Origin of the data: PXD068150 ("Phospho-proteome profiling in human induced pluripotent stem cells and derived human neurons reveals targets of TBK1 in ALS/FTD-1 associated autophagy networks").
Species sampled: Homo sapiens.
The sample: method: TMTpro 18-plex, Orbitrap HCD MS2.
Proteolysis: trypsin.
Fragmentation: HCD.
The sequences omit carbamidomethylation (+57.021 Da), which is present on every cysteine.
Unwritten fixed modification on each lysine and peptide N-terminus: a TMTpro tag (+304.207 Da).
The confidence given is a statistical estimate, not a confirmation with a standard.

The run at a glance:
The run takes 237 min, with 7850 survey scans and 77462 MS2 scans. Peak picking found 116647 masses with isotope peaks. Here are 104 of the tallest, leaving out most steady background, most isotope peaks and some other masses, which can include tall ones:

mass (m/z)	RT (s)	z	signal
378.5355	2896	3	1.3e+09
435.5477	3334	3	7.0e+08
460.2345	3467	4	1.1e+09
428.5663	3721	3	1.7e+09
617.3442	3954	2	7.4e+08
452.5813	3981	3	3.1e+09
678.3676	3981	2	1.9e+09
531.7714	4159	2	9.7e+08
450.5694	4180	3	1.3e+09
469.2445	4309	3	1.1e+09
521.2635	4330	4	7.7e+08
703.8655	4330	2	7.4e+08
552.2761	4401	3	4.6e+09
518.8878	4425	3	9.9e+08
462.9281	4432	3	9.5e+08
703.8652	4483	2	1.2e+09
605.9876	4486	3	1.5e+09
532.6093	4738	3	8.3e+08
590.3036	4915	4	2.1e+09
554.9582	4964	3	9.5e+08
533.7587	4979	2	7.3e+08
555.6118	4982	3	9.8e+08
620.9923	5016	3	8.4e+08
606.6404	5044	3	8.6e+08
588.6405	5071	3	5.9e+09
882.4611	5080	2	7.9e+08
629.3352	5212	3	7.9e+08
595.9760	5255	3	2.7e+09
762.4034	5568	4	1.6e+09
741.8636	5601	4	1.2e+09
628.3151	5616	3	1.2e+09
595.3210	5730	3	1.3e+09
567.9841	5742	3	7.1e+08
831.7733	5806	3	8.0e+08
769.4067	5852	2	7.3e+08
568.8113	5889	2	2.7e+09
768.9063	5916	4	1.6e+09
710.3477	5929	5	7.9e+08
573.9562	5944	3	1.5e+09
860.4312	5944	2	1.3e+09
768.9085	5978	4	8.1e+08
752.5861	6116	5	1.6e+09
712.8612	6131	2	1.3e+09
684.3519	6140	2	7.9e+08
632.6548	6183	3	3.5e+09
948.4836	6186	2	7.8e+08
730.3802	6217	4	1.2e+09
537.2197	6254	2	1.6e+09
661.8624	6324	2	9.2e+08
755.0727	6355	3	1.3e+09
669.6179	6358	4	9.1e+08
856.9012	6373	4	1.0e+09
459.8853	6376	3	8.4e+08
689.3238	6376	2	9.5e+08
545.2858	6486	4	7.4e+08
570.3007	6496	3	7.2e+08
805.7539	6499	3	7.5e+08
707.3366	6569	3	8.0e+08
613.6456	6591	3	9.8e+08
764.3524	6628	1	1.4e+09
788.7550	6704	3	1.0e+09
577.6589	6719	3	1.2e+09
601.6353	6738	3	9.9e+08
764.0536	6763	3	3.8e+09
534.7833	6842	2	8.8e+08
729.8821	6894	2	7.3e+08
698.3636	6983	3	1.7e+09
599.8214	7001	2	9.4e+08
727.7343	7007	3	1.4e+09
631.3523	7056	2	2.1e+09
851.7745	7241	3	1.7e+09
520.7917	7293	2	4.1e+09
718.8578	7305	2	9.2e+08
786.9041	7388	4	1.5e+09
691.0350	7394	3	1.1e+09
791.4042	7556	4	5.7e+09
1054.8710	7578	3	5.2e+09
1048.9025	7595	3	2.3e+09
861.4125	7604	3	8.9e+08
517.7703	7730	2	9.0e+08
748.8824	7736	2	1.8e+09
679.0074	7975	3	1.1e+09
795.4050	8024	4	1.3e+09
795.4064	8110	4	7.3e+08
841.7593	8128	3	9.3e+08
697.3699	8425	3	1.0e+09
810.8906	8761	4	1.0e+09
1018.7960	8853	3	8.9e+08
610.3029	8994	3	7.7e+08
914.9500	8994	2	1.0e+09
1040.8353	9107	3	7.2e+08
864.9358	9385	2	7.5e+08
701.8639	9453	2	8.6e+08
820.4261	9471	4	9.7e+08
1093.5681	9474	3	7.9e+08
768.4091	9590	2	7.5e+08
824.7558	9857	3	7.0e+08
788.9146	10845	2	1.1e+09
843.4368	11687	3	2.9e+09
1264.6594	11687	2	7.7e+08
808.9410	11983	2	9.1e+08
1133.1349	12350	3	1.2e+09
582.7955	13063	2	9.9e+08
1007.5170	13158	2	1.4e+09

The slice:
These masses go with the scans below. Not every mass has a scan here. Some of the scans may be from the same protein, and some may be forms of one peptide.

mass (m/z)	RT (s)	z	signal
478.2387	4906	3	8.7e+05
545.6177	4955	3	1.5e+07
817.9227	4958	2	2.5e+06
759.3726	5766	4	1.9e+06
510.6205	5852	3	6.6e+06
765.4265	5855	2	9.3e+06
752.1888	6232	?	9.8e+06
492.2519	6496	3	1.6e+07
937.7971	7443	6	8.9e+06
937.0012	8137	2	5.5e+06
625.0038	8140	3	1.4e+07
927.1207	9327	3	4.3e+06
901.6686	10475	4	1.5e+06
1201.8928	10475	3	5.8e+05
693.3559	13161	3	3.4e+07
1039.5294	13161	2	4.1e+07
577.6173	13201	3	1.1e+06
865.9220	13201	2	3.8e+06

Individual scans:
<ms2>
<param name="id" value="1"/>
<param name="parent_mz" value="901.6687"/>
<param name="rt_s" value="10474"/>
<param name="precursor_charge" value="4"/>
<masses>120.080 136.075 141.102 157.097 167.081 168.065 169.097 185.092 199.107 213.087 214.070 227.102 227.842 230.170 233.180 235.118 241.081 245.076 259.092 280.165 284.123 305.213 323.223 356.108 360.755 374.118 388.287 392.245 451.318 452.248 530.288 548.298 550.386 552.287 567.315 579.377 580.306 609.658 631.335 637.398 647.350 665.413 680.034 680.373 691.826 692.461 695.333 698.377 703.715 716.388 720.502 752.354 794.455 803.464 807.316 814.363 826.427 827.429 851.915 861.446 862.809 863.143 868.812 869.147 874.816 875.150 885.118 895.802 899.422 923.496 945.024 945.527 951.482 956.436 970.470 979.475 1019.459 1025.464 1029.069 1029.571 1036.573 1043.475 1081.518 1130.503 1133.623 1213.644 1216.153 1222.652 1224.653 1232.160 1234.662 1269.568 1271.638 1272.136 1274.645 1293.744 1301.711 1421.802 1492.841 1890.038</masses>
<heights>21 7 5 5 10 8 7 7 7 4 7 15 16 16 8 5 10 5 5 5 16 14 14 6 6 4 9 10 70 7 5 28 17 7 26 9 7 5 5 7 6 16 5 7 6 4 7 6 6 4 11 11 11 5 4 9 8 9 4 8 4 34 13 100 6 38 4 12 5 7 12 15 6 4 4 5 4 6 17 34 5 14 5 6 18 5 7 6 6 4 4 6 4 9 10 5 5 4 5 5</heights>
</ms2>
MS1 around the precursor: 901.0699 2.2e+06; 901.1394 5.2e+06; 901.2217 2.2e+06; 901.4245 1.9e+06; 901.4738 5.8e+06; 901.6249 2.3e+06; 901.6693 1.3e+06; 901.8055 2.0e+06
Identified fragments: {"451.318": "y1", "637.398": "y2", "1036.573": "y7", "1133.623": "y8", "567.315": "y8²⁺", "1301.711": "y10", "851.915": "y13²⁺", "979.475": "y16²⁺", "452.248": "b1", "580.306": "b2", "695.333": "b3", "752.354": "b4", "899.422": "b5", "956.436": "b6", "970.470": "y16-H2O²⁺", "631.335": "b3-CH4SO", "1025.464": "b7-H3PO4", "120.080": "F immonium", "305.213": "intact tag"}
Leading candidate: M(+15.99)QN(+0.98)GFGS(+79.97)PEPSLPGTPHS(+79.97)PAPPSGGTWK
Confidence: fairly high
From: Zinc finger protein 687 (ZNF687, Q8N1G0)

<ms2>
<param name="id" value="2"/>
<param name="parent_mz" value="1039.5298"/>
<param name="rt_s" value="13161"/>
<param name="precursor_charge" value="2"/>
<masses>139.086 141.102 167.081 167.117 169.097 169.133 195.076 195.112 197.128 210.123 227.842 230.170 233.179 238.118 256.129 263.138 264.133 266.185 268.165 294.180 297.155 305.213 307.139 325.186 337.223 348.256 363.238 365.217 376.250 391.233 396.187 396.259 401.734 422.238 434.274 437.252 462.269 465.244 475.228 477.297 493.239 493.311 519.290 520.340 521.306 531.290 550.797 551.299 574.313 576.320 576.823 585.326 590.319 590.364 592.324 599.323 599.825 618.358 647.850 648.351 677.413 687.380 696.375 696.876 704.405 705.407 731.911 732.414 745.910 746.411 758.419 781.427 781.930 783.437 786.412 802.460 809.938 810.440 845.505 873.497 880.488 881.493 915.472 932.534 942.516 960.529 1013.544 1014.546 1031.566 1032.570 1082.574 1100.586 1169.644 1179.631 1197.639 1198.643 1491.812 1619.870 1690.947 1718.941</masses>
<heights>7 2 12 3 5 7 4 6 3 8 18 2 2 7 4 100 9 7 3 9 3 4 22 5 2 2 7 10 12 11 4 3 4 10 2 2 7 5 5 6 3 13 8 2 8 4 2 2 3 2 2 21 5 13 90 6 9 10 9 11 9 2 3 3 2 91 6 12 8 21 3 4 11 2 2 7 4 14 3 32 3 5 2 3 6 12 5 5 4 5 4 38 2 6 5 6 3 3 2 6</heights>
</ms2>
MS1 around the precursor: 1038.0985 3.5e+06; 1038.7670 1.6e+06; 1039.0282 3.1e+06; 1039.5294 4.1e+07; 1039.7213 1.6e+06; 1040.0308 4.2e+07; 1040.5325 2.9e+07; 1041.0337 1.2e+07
Identified fragments: {"263.138": "y2", "783.437": "y8", "880.488": "y9", "376.250": "b1", "477.297": "b2", "592.324": "b3", "705.407": "b4", "802.460": "b5", "873.497": "b6", "960.529": "b7", "1031.566": "b8", "574.313": "b3-H2O", "942.516": "b7-H2O", "1100.586": "b9-H3PO4", "1197.639": "b10-H3PO4", "348.256": "a1", "677.413": "a4", "845.505": "a6", "932.534": "a7", "141.102": "internal-PA-CO", "167.117": "internal-PP-CO", "169.097": "internal-PA", "169.133": "internal-PV-CO", "195.112": "internal-PP", "197.128": "internal-PV", "238.118": "internal-PAS-H2O", "256.129": "internal-PAS", "268.165": "internal-PVA", "294.180": "internal-PPV", "325.186": "internal-PVAG", "365.217": "internal-PPVA", "391.233": "internal-PPPV", "422.238": "internal-PPVAG", "462.269": "internal-PPPVA", "519.290": "internal-PPPVAG", "521.306": "internal-PPVAGV", "305.213": "intact tag", "1032.570": "b8 iso1", "1198.643": "b10-H3PO4 iso1"}
Leading candidate: ATDIPASAS(+79.97)PPPVAGVPF
Confidence: high
From: Zinc finger protein 687 (ZNF687, Q8N1G0)

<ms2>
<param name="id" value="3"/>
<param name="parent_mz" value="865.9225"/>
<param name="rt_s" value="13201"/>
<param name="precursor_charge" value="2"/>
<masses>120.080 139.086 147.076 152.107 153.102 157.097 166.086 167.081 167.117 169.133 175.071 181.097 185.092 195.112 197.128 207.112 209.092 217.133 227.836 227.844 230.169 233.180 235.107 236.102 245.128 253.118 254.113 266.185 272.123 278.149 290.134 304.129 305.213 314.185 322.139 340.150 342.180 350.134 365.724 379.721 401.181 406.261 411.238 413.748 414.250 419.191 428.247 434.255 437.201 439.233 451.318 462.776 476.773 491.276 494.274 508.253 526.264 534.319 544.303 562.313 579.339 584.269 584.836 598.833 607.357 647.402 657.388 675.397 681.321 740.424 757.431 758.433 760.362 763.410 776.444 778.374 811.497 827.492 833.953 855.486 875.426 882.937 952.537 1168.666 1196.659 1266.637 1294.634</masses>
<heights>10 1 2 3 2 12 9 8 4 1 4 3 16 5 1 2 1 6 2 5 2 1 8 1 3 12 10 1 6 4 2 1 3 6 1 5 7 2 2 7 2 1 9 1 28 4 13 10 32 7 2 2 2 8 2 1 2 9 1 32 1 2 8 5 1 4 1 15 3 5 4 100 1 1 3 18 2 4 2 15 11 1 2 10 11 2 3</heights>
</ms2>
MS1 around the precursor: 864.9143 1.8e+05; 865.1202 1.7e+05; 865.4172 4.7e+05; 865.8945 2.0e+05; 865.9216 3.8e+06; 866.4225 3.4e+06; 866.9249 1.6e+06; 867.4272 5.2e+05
Identified fragments: {"166.086": "y1", "253.118": "y2", "340.150": "y3", "437.201": "y4", "584.269": "y5", "681.321": "y6", "778.374": "y7", "875.426": "y8", "434.255": "b1", "491.276": "b2", "562.313": "b3", "675.397": "b4", "1294.634": "b9", "235.107": "y2-H2O", "322.139": "y3-H2O", "419.191": "y4-H2O", "760.362": "y7-H2O", "544.303": "b3-H2O", "657.388": "b4-H2O", "758.433": "b5-H3PO4", "855.486": "b6-H3PO4", "952.537": "b7-H3PO4", "1196.659": "b9-H3PO4", "406.261": "a1", "534.319": "a3", "647.402": "a4", "1266.637": "a9", "147.076": "internal-SS-CO", "157.097": "internal-PS-CO", "167.081": "internal-PS-H2O", "167.117": "internal-PP-CO", "175.071": "internal-SS", "185.092": "internal-PS", "195.112": "internal-PP", "217.133": "internal-PF-CO", "245.128": "internal-PF", "254.113": "internal-PSS-H2O", "272.123": "internal-PSS", "342.180": "internal-PPF", "439.233": "internal-PPPF", "526.264": "internal-PPFPS", "120.080": "F immonium", "305.213": "intact tag"}
Leading candidate: EGALT(+79.97)PPPFPSSF
Confidence: high
From: Zinc finger protein 687 (ZNF687, Q8N1G0)

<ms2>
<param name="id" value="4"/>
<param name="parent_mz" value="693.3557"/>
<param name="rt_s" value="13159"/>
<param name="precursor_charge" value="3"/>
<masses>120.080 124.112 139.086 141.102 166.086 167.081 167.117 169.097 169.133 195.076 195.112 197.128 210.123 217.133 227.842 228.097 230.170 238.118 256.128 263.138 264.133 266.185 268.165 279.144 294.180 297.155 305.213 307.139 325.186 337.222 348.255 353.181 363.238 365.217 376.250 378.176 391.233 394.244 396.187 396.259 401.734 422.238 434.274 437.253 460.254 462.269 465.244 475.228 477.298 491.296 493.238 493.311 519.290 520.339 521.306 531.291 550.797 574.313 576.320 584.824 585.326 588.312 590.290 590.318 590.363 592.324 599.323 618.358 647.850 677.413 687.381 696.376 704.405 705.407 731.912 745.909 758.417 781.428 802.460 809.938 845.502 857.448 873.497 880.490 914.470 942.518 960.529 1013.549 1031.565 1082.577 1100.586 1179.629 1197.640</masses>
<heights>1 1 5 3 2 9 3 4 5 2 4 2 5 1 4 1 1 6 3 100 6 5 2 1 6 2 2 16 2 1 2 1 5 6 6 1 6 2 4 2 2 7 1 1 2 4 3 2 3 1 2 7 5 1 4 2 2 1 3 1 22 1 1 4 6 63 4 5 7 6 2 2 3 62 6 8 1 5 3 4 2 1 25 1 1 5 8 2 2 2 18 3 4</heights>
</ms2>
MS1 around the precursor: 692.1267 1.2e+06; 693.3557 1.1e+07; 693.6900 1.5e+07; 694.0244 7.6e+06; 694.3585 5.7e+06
The same neutral mass as scan 2, at another charge and at about the same time. Shared peaks include that scan's b3, b4, b5, b6, b7, b8, y2 and y9.
Identified fragments: {"166.086": "y1", "263.138": "y2", "880.490": "y9", "376.250": "b1", "477.298": "b2", "592.324": "b3", "705.407": "b4", "802.460": "b5", "873.497": "b6", "960.529": "b7", "1031.565": "b8", "574.313": "b3-H2O", "942.518": "b7-H2O", "1013.549": "b8-H2O", "1100.586": "b9-H3PO4", "1197.640": "b10-H3PO4", "348.255": "a1", "677.413": "a4", "845.502": "a6", "141.102": "internal-PA-CO", "167.117": "internal-PP-CO", "169.097": "internal-PA", "169.133": "internal-PV-CO", "195.112": "internal-PP", "197.128": "internal-PV", "238.118": "internal-PAS-H2O", "256.128": "internal-PAS", "268.165": "internal-PVA", "294.180": "internal-PPV", "325.186": "internal-PVAG", "365.217": "internal-PPVA", "391.233": "internal-PPPV", "422.238": "internal-PPVAG", "462.269": "internal-PPPVA", "519.290": "internal-PPPVAG", "521.306": "internal-PPVAGV", "120.080": "F immonium", "305.213": "intact tag"}
Leading candidate: ATDIPASAS(+79.97)PPPVAGVPF
Confidence: high
From: Zinc finger protein 687 (ZNF687, Q8N1G0)

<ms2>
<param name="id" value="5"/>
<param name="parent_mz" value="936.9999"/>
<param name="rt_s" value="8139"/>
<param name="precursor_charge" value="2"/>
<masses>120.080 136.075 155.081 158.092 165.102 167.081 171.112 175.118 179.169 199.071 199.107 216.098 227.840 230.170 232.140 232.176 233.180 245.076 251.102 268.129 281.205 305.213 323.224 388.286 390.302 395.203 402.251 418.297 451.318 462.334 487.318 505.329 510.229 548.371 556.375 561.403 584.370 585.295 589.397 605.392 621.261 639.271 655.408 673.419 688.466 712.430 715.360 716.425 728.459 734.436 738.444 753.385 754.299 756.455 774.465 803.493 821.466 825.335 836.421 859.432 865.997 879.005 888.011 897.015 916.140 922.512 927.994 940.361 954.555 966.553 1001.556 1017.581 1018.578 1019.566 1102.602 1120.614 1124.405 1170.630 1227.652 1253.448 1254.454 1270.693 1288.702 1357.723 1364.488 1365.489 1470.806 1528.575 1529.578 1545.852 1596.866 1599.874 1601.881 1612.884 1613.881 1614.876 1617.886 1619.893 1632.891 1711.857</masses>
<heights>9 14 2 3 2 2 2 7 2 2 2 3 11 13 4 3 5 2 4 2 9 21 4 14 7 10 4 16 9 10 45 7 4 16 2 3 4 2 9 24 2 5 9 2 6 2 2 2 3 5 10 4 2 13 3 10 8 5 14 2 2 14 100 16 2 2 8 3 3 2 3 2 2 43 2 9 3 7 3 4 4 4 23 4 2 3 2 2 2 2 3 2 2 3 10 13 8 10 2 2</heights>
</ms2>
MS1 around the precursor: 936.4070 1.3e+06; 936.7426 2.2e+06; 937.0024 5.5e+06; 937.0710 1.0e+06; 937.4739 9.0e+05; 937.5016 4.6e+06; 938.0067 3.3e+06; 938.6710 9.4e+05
Identified fragments: {"451.318": "y1", "548.371": "y2", "605.392": "y3", "734.436": "y4", "821.466": "y5", "922.512": "y6", "1019.566": "y7", "1120.614": "y8", "1288.702": "y10", "418.297": "b1", "585.295": "b2", "753.385": "b4", "716.425": "y4-H2O", "1001.556": "y7-H2O", "1102.602": "y8-H2O", "1270.693": "y10-H2O", "1357.723": "y11-H3PO4", "487.318": "b2-H3PO4", "584.370": "b3-H3PO4", "655.408": "b4-H3PO4", "756.455": "b5-H3PO4", "836.421": "b5-H2O", "954.555": "b7-H3PO4", "1170.630": "b9-H3PO4", "1227.652": "b10-H3PO4", "390.302": "a1", "888.011": "precursor-H3PO4²⁺", "927.994": "precursor-H2O²⁺", "155.081": "internal-GP", "171.112": "internal-TP-CO", "199.107": "internal-TP", "305.213": "intact tag"}
Leading candidate: LS(+79.97)PATPTSEGPK
Confidence: high
From: Zinc finger protein 687 (ZNF687, Q8N1G0)

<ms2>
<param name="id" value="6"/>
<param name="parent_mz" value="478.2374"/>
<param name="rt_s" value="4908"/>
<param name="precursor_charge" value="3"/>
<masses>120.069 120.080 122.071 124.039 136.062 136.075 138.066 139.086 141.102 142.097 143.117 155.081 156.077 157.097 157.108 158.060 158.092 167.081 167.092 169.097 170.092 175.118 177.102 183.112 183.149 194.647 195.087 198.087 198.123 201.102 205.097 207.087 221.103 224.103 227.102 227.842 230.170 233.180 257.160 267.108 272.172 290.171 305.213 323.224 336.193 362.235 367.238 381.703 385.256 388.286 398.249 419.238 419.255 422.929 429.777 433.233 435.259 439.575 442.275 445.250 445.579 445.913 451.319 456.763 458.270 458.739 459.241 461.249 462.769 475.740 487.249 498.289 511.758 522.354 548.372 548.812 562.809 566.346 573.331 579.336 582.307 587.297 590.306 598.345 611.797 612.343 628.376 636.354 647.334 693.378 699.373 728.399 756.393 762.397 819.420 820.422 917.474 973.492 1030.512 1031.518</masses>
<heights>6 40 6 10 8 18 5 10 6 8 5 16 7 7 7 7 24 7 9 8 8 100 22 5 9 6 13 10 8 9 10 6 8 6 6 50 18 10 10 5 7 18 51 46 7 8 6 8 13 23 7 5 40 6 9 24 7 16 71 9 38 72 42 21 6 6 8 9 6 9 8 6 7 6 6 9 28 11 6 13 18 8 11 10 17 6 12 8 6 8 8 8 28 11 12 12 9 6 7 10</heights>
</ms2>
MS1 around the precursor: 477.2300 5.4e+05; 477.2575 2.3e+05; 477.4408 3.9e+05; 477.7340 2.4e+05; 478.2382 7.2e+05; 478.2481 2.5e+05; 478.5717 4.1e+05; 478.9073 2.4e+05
Identified fragments: {"175.118": "y1", "385.256": "y3", "442.275": "y4", "579.336": "y5", "290.171": "y5²⁺", "636.354": "y6", "693.378": "y7", "362.235": "b1", "419.255": "b2", "573.331": "b4", "157.108": "y1-H2O", "158.092": "y1-NH3", "762.397": "y8-H3PO4", "381.703": "y8-H3PO4²⁺", "819.420": "y9-H3PO4", "458.739": "y10-H3PO4²⁺", "973.492": "y11-H3PO4", "487.249": "y11-H3PO4²⁺", "699.373": "b6-H3PO4", "756.393": "b7-H3PO4", "475.740": "b9-H3PO4²⁺", "445.579": "precursor-H3PO4³⁺", "305.213": "intact tag", "820.422": "y9-H3PO4 iso1"}
Leading candidate: GGPGS(+79.97)GGHGPLR
Confidence: high
From: Zinc finger protein 687 (ZNF687, Q8N1G0)

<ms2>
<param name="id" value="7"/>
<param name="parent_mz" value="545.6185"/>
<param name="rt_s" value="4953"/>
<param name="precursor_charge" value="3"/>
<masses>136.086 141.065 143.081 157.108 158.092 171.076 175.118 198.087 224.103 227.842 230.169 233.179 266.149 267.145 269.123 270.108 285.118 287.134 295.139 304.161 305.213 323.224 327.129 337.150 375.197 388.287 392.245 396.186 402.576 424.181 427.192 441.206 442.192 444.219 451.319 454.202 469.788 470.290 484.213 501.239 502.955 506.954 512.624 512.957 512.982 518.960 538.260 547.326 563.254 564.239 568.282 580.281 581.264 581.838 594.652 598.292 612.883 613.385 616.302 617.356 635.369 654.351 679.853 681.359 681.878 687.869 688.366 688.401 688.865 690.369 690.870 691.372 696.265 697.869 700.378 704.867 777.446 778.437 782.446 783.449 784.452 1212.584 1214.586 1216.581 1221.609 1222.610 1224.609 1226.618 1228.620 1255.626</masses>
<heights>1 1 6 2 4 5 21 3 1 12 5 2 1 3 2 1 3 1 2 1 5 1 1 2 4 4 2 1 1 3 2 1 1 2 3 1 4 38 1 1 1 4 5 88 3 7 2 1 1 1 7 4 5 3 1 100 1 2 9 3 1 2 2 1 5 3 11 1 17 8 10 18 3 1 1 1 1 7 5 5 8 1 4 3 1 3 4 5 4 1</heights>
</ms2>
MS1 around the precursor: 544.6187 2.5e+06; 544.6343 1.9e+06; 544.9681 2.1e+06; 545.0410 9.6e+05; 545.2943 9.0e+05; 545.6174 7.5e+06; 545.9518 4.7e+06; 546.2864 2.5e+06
Identified fragments: {"175.118": "y1", "304.161": "y2", "375.197": "y3", "696.265": "y6", "392.245": "b1", "470.290": "b3²⁺", "547.326": "b5²⁺", "157.108": "y1-H2O", "158.092": "y1-NH3", "287.134": "y2-NH3", "444.219": "y4-H3PO4", "501.239": "y5-H3PO4", "598.292": "y6-H3PO4", "581.838": "b6-H3PO4²⁺", "617.356": "b7-H3PO4²⁺", "681.878": "b8-H3PO4²⁺", "512.957": "precursor-H3PO4³⁺", "270.108": "internal-DPG", "305.213": "intact tag"}
Leading candidate: SKDPGS(+79.97)AER
Confidence: high
From: MYND-type zinc finger-containing chromatin reader ZMYND8 (ZMYND8, Q9ULU4)

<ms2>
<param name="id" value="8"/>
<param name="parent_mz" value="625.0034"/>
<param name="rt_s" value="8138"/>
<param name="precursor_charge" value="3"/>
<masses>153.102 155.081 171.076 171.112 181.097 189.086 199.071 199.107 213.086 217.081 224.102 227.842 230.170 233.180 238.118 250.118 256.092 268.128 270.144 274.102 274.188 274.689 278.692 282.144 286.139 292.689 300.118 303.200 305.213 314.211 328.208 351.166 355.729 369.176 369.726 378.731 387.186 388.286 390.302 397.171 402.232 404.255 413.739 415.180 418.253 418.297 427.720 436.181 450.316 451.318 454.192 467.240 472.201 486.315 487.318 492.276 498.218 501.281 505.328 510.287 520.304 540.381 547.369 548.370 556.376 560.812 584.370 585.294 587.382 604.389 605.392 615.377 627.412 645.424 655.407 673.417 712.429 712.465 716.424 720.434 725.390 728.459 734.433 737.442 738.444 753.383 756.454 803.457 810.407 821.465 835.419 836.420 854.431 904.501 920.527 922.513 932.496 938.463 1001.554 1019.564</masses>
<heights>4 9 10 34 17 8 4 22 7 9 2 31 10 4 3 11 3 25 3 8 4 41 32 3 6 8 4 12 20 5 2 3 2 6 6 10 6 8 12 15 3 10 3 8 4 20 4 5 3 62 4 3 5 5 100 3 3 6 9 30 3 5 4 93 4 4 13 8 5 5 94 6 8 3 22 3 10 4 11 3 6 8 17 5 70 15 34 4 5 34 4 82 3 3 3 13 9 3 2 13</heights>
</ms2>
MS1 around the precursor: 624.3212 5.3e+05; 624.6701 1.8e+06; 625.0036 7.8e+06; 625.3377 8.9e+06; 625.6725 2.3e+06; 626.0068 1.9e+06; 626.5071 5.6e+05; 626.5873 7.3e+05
Same neutral mass as scan 5, in a different charge state and at about the same time. The peaks in common include scan 5's b4, y1, y2, y3, y4, y5, y6 and y7.
Identified fragments: {"451.318": "y1", "548.370": "y2", "274.689": "y2²⁺", "605.392": "y3", "303.200": "y3²⁺", "734.433": "y4", "821.465": "y5", "922.513": "y6", "1019.564": "y7", "510.287": "y7²⁺", "560.812": "y8²⁺", "418.297": "b1", "585.294": "b2", "753.383": "b4", "854.431": "b5", "587.382": "y3-H2O", "716.424": "y4-H2O", "803.457": "y5-H2O", "402.232": "y5-H2O²⁺", "904.501": "y6-H2O", "1001.554": "y7-H2O", "501.281": "y7-H2O²⁺", "487.318": "b2-H3PO4", "584.370": "b3-H3PO4", "655.407": "b4-H3PO4", "756.454": "b5-H3PO4", "836.420": "b5-H2O", "390.302": "a1", "725.390": "a4", "155.081": "internal-GP", "171.076": "internal-TS-H2O", "171.112": "internal-TP-CO", "181.097": "internal-TP-H2O", "189.086": "internal-TS", "199.071": "internal-SE-H2O", "199.107": "internal-TP", "217.081": "internal-SE", "256.092": "internal-SEG-H2O", "268.128": "internal-PTS-H2O", "270.144": "internal-PAT", "274.102": "internal-SEG", "286.139": "internal-PTS", "387.186": "internal-TPTS", "415.180": "internal-PTSE", "472.201": "internal-PTSEG", "305.213": "intact tag"}
Leading candidate: LS(+79.97)PATPTSEGPK
Confidence: high
From: Zinc finger protein 687 (ZNF687, Q8N1G0)

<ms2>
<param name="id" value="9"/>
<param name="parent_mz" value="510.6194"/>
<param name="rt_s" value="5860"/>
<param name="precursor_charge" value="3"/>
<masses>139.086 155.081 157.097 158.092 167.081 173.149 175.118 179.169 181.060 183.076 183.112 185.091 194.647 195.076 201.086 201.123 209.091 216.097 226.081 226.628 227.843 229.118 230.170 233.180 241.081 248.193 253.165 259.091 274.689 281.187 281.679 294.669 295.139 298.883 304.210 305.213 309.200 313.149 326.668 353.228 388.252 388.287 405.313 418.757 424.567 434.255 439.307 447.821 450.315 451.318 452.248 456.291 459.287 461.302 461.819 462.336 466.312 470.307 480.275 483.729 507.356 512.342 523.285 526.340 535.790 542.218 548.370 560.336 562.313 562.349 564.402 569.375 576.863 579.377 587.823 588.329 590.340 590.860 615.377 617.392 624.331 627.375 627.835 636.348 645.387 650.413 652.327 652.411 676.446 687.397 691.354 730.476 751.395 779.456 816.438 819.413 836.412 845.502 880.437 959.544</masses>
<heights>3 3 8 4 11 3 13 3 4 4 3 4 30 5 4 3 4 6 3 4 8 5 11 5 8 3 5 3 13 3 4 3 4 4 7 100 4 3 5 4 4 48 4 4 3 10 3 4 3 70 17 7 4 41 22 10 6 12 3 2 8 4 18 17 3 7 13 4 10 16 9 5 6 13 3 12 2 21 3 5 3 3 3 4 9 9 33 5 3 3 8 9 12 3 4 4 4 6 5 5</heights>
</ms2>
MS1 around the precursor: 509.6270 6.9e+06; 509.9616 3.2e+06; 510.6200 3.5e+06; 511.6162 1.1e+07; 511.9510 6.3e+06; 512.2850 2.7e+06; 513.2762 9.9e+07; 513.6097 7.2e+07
Identified fragments: {"451.318": "y1", "579.377": "y2", "650.413": "y3", "779.456": "y4", "452.248": "b1", "523.285": "b2", "652.327": "b3", "751.395": "b4", "880.437": "b5", "562.349": "y2-NH3", "281.679": "y2-NH3²⁺", "459.287": "b2-CH4SO", "588.329": "b3-CH4SO", "687.397": "b4-CH4SO", "816.438": "b5-CH4SO", "624.331": "a3", "305.213": "intact tag"}
Leading candidate: M(+15.99)AEVEAQK
Confidence: high
From: Targeting protein for Xklp2 (TPX2, Q9ULW0)

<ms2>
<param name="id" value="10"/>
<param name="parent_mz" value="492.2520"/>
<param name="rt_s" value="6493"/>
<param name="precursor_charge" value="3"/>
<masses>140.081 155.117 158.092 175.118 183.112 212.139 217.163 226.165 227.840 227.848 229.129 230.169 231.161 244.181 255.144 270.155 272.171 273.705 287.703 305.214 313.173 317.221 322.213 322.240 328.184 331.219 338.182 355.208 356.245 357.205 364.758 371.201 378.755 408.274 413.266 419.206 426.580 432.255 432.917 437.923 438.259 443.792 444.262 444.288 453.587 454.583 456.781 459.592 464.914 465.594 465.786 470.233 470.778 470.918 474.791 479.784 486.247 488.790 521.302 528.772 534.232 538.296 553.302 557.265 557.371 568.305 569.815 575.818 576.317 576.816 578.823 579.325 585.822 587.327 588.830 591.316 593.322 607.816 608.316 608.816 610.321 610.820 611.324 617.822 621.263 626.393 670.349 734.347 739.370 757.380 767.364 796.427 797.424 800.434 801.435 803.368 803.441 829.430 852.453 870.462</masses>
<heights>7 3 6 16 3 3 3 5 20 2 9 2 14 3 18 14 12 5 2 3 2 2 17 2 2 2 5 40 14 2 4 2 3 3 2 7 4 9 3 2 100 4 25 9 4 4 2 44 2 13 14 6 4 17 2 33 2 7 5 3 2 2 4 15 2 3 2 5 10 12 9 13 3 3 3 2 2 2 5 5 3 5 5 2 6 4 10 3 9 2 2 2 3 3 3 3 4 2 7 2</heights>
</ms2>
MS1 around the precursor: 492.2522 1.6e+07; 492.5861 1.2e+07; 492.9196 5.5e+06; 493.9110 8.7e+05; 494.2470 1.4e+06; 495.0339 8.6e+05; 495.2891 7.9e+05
Identified fragments: {"175.118": "y1", "272.171": "y2", "419.206": "y3", "534.232": "y4", "621.263": "y5", "734.347": "y6", "231.161": "b1²⁺", "287.703": "b2²⁺", "371.201": "b3²⁺", "528.772": "b6²⁺", "158.092": "y1-NH3", "255.144": "y2-NH3", "355.208": "y3-CH4SO", "470.233": "y4-CH4SO", "557.265": "y5-CH4SO", "670.349": "y6-CH4SO", "803.368": "y7-H3PO4", "557.371": "b2-NH3", "322.213": "b3-H3PO4²⁺", "378.755": "b4-H3PO4²⁺", "479.784": "b6-H3PO4²⁺", "553.302": "b7-H3PO4²⁺", "459.592": "precursor-H3PO4³⁺", "470.918": "precursor-CH4SO³⁺", "486.247": "precursor-H2O³⁺", "305.214": "intact tag"}
Leading candidate: RIS(+79.97)LSDM(+15.99)PR
Confidence: high
From: MYND-type zinc finger-containing chromatin reader ZMYND8 (ZMYND8, Q9ULU4)

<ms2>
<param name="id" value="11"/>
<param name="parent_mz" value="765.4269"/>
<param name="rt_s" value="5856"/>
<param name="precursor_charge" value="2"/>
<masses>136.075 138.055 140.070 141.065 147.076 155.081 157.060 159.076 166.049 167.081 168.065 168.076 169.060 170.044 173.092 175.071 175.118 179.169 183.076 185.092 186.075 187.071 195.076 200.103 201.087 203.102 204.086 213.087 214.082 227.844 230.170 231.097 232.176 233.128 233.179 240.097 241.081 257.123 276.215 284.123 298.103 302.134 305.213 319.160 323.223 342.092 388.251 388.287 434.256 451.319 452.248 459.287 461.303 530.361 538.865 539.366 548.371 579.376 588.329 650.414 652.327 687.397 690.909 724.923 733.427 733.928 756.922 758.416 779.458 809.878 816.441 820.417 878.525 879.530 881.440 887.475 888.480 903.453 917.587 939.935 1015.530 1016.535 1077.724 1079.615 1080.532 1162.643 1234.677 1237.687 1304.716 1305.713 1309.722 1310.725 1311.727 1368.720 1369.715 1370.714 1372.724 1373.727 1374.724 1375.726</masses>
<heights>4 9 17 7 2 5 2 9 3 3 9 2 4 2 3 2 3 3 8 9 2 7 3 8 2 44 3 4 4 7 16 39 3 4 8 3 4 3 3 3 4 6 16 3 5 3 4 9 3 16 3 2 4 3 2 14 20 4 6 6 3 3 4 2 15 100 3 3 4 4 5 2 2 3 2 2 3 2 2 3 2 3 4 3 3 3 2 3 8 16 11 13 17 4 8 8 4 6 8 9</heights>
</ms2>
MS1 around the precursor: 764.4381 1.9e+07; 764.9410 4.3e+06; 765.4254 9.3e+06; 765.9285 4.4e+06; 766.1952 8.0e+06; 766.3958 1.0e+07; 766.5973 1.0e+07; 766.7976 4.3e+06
The same neutral mass as scan 9, in a different charge state and at about the same time. Recurring here: scan 9's b1, b3, y1, y2, y3 and y4.
Identified fragments: {"451.319": "y1", "579.376": "y2", "650.414": "y3", "779.458": "y4", "878.525": "y5", "452.248": "b1", "652.327": "b3", "459.287": "b2-CH4SO", "588.329": "b3-CH4SO", "687.397": "b4-CH4SO", "816.441": "b5-CH4SO", "887.475": "b6-CH4SO", "1015.530": "b7-CH4SO", "733.427": "precursor-CH4SO²⁺", "305.213": "intact tag", "879.530": "y5 iso1"}
Leading candidate: M(+15.99)AEVEAQK
Confidence: fairly high
From: Targeting protein for Xklp2 (TPX2, Q9ULW0)

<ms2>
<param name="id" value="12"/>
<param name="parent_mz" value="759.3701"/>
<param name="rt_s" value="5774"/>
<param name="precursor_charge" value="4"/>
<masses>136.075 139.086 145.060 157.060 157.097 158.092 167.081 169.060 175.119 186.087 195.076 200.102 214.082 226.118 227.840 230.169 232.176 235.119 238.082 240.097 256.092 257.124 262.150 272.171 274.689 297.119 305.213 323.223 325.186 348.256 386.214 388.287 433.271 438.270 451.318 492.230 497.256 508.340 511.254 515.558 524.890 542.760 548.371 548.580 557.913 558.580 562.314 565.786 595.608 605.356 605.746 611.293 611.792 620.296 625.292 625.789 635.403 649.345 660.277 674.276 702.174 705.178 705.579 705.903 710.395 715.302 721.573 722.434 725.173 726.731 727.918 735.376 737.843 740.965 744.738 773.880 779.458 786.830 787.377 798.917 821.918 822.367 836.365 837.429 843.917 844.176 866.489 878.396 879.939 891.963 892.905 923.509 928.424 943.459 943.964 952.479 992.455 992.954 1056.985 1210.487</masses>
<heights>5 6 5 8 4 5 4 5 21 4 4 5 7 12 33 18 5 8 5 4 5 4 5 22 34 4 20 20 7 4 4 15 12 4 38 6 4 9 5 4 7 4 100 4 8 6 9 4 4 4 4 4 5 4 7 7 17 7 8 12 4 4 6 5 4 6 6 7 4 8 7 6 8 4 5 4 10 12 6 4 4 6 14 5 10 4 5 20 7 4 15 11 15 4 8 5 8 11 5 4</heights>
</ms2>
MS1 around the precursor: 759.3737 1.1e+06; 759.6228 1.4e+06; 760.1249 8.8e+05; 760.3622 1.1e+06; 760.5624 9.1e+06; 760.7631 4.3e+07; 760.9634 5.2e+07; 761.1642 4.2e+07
Identified fragments: {"451.318": "y1", "548.371": "y2", "274.689": "y2²⁺", "635.403": "y3", "722.434": "y4", "779.458": "y5", "866.489": "y6", "923.509": "y7", "433.271": "b1", "562.314": "b2", "649.345": "b3", "1210.487": "b7", "605.746": "b7²⁺", "674.276": "b8²⁺", "786.830": "b10²⁺", "524.890": "b10³⁺", "836.365": "b11²⁺", "557.913": "b11³⁺", "892.905": "b12²⁺", "595.608": "b12³⁺", "928.424": "b13²⁺", "992.455": "b14²⁺", "878.396": "b5-H3PO4", "625.292": "b8-H3PO4²⁺", "737.843": "b10-H3PO4²⁺", "787.377": "b11-H3PO4²⁺", "843.917": "b12-H3PO4²⁺", "943.459": "b14-H3PO4²⁺", "145.060": "internal-GS", "158.092": "internal-QG-CO", "186.087": "internal-QG", "200.102": "internal-AQ", "226.118": "internal-PQ", "235.119": "internal-PH", "257.124": "internal-QQ", "325.186": "internal-PQV", "438.270": "internal-PQVL", "305.213": "intact tag", "625.789": "b8-H3PO4²⁺ iso1", "943.964": "b14-H3PO4²⁺ iso1", "992.954": "b14²⁺ iso1"}
Leading candidate: QESCS(+79.97)PHHPQVLAQQGSGSSPK
Confidence: high
From: Zinc finger protein 687 (ZNF687, Q8N1G0)

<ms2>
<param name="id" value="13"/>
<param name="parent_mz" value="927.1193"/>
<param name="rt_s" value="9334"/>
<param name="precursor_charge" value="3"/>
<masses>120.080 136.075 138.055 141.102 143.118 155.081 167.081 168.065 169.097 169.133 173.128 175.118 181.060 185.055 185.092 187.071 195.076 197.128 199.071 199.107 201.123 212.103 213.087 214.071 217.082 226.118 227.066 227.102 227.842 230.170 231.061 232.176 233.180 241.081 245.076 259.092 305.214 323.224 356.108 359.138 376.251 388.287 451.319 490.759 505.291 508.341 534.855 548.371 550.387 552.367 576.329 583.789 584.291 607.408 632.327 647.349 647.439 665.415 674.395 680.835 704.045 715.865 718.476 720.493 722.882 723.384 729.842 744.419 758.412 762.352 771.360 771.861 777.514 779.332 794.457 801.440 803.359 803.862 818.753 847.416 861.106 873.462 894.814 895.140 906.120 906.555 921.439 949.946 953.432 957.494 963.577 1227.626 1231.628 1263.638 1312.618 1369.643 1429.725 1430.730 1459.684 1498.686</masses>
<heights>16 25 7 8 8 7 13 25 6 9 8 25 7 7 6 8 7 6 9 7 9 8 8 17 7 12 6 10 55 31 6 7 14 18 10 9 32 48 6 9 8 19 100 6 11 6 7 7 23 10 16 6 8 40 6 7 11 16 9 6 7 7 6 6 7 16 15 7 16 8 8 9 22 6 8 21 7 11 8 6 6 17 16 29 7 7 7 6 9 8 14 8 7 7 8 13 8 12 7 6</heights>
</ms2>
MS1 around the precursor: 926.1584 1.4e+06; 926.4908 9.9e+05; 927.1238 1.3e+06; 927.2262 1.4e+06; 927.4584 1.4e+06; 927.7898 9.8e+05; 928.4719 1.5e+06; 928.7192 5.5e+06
Identified fragments: {"451.319": "y1", "550.387": "y2", "607.408": "y3", "720.493": "y4", "777.514": "y5", "906.555": "y6", "963.577": "y7", "490.759": "b6-H3PO4²⁺", "583.789": "b8-H3PO4²⁺", "729.842": "b10-H3PO4²⁺", "803.359": "b11-H3PO4²⁺", "921.439": "precursor-NH3³⁺", "136.075": "Y immonium", "305.214": "intact tag", "584.291": "b8-H3PO4²⁺ iso1", "803.862": "b11-H3PO4²⁺ iso1"}
Leading candidate: RTGYES(+79.97)GEYEM(+15.99)LGEGLGVK
Confidence: fairly high
From: Dynactin subunit 2 (DCTN2, Q13561)

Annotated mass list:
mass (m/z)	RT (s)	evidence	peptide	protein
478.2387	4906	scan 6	GGPGS(+79.97)GGHGPLR	ZNF687
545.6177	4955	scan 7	SKDPGS(+79.97)AER	ZMYND8
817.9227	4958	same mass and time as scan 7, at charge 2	SKDPGS(+79.97)AER	ZMYND8
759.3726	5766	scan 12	QESCS(+79.97)PHHPQVLAQQGSGSSPK	ZNF687
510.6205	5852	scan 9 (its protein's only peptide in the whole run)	M(+15.99)AEVEAQK	TPX2 (rests on one peptide)
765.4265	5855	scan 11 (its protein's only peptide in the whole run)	M(+15.99)AEVEAQK	TPX2 (rests on one peptide)
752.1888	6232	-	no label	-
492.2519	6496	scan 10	RIS(+79.97)LSDM(+15.99)PR	ZMYND8
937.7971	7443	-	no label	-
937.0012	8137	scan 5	LS(+79.97)PATPTSEGPK	ZNF687
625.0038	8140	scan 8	LS(+79.97)PATPTSEGPK	ZNF687
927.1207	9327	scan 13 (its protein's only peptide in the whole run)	RTGYES(+79.97)GEYEM(+15.99)LGEGLGVK	DCTN2 (rests on one peptide)
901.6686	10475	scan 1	M(+15.99)QN(+0.98)GFGS(+79.97)PEPSLPGTPHS(+79.97)PAPPSGGTWK	ZNF687
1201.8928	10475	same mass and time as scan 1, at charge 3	M(+15.99)QN(+0.98)GFGS(+79.97)PEPSLPGTPHS(+79.97)PAPPSGGTWK	ZNF687
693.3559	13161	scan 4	ATDIPASAS(+79.97)PPPVAGVPF	ZNF687
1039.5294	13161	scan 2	ATDIPASAS(+79.97)PPPVAGVPF	ZNF687
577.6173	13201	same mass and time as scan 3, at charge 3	EGALT(+79.97)PPPFPSSF	ZNF687
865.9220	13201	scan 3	EGALT(+79.97)PPPFPSSF	ZNF687

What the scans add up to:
- Scans 1, 2, 3, 4, 5, 6, 8 and 12: 6 peptides of Zinc finger protein 687 (ZNF687, Q8N1G0). These scans cover residues 123-150, 187-199, 223-262, 373-384 and 1102-1113 of its 1237 residues.
- Scans 7 and 10: 2 peptides of MYND-type zinc finger-containing chromatin reader ZMYND8 (ZMYND8, Q9ULU4). These scans cover residues 7-15 and 423-431 of its 1186 residues.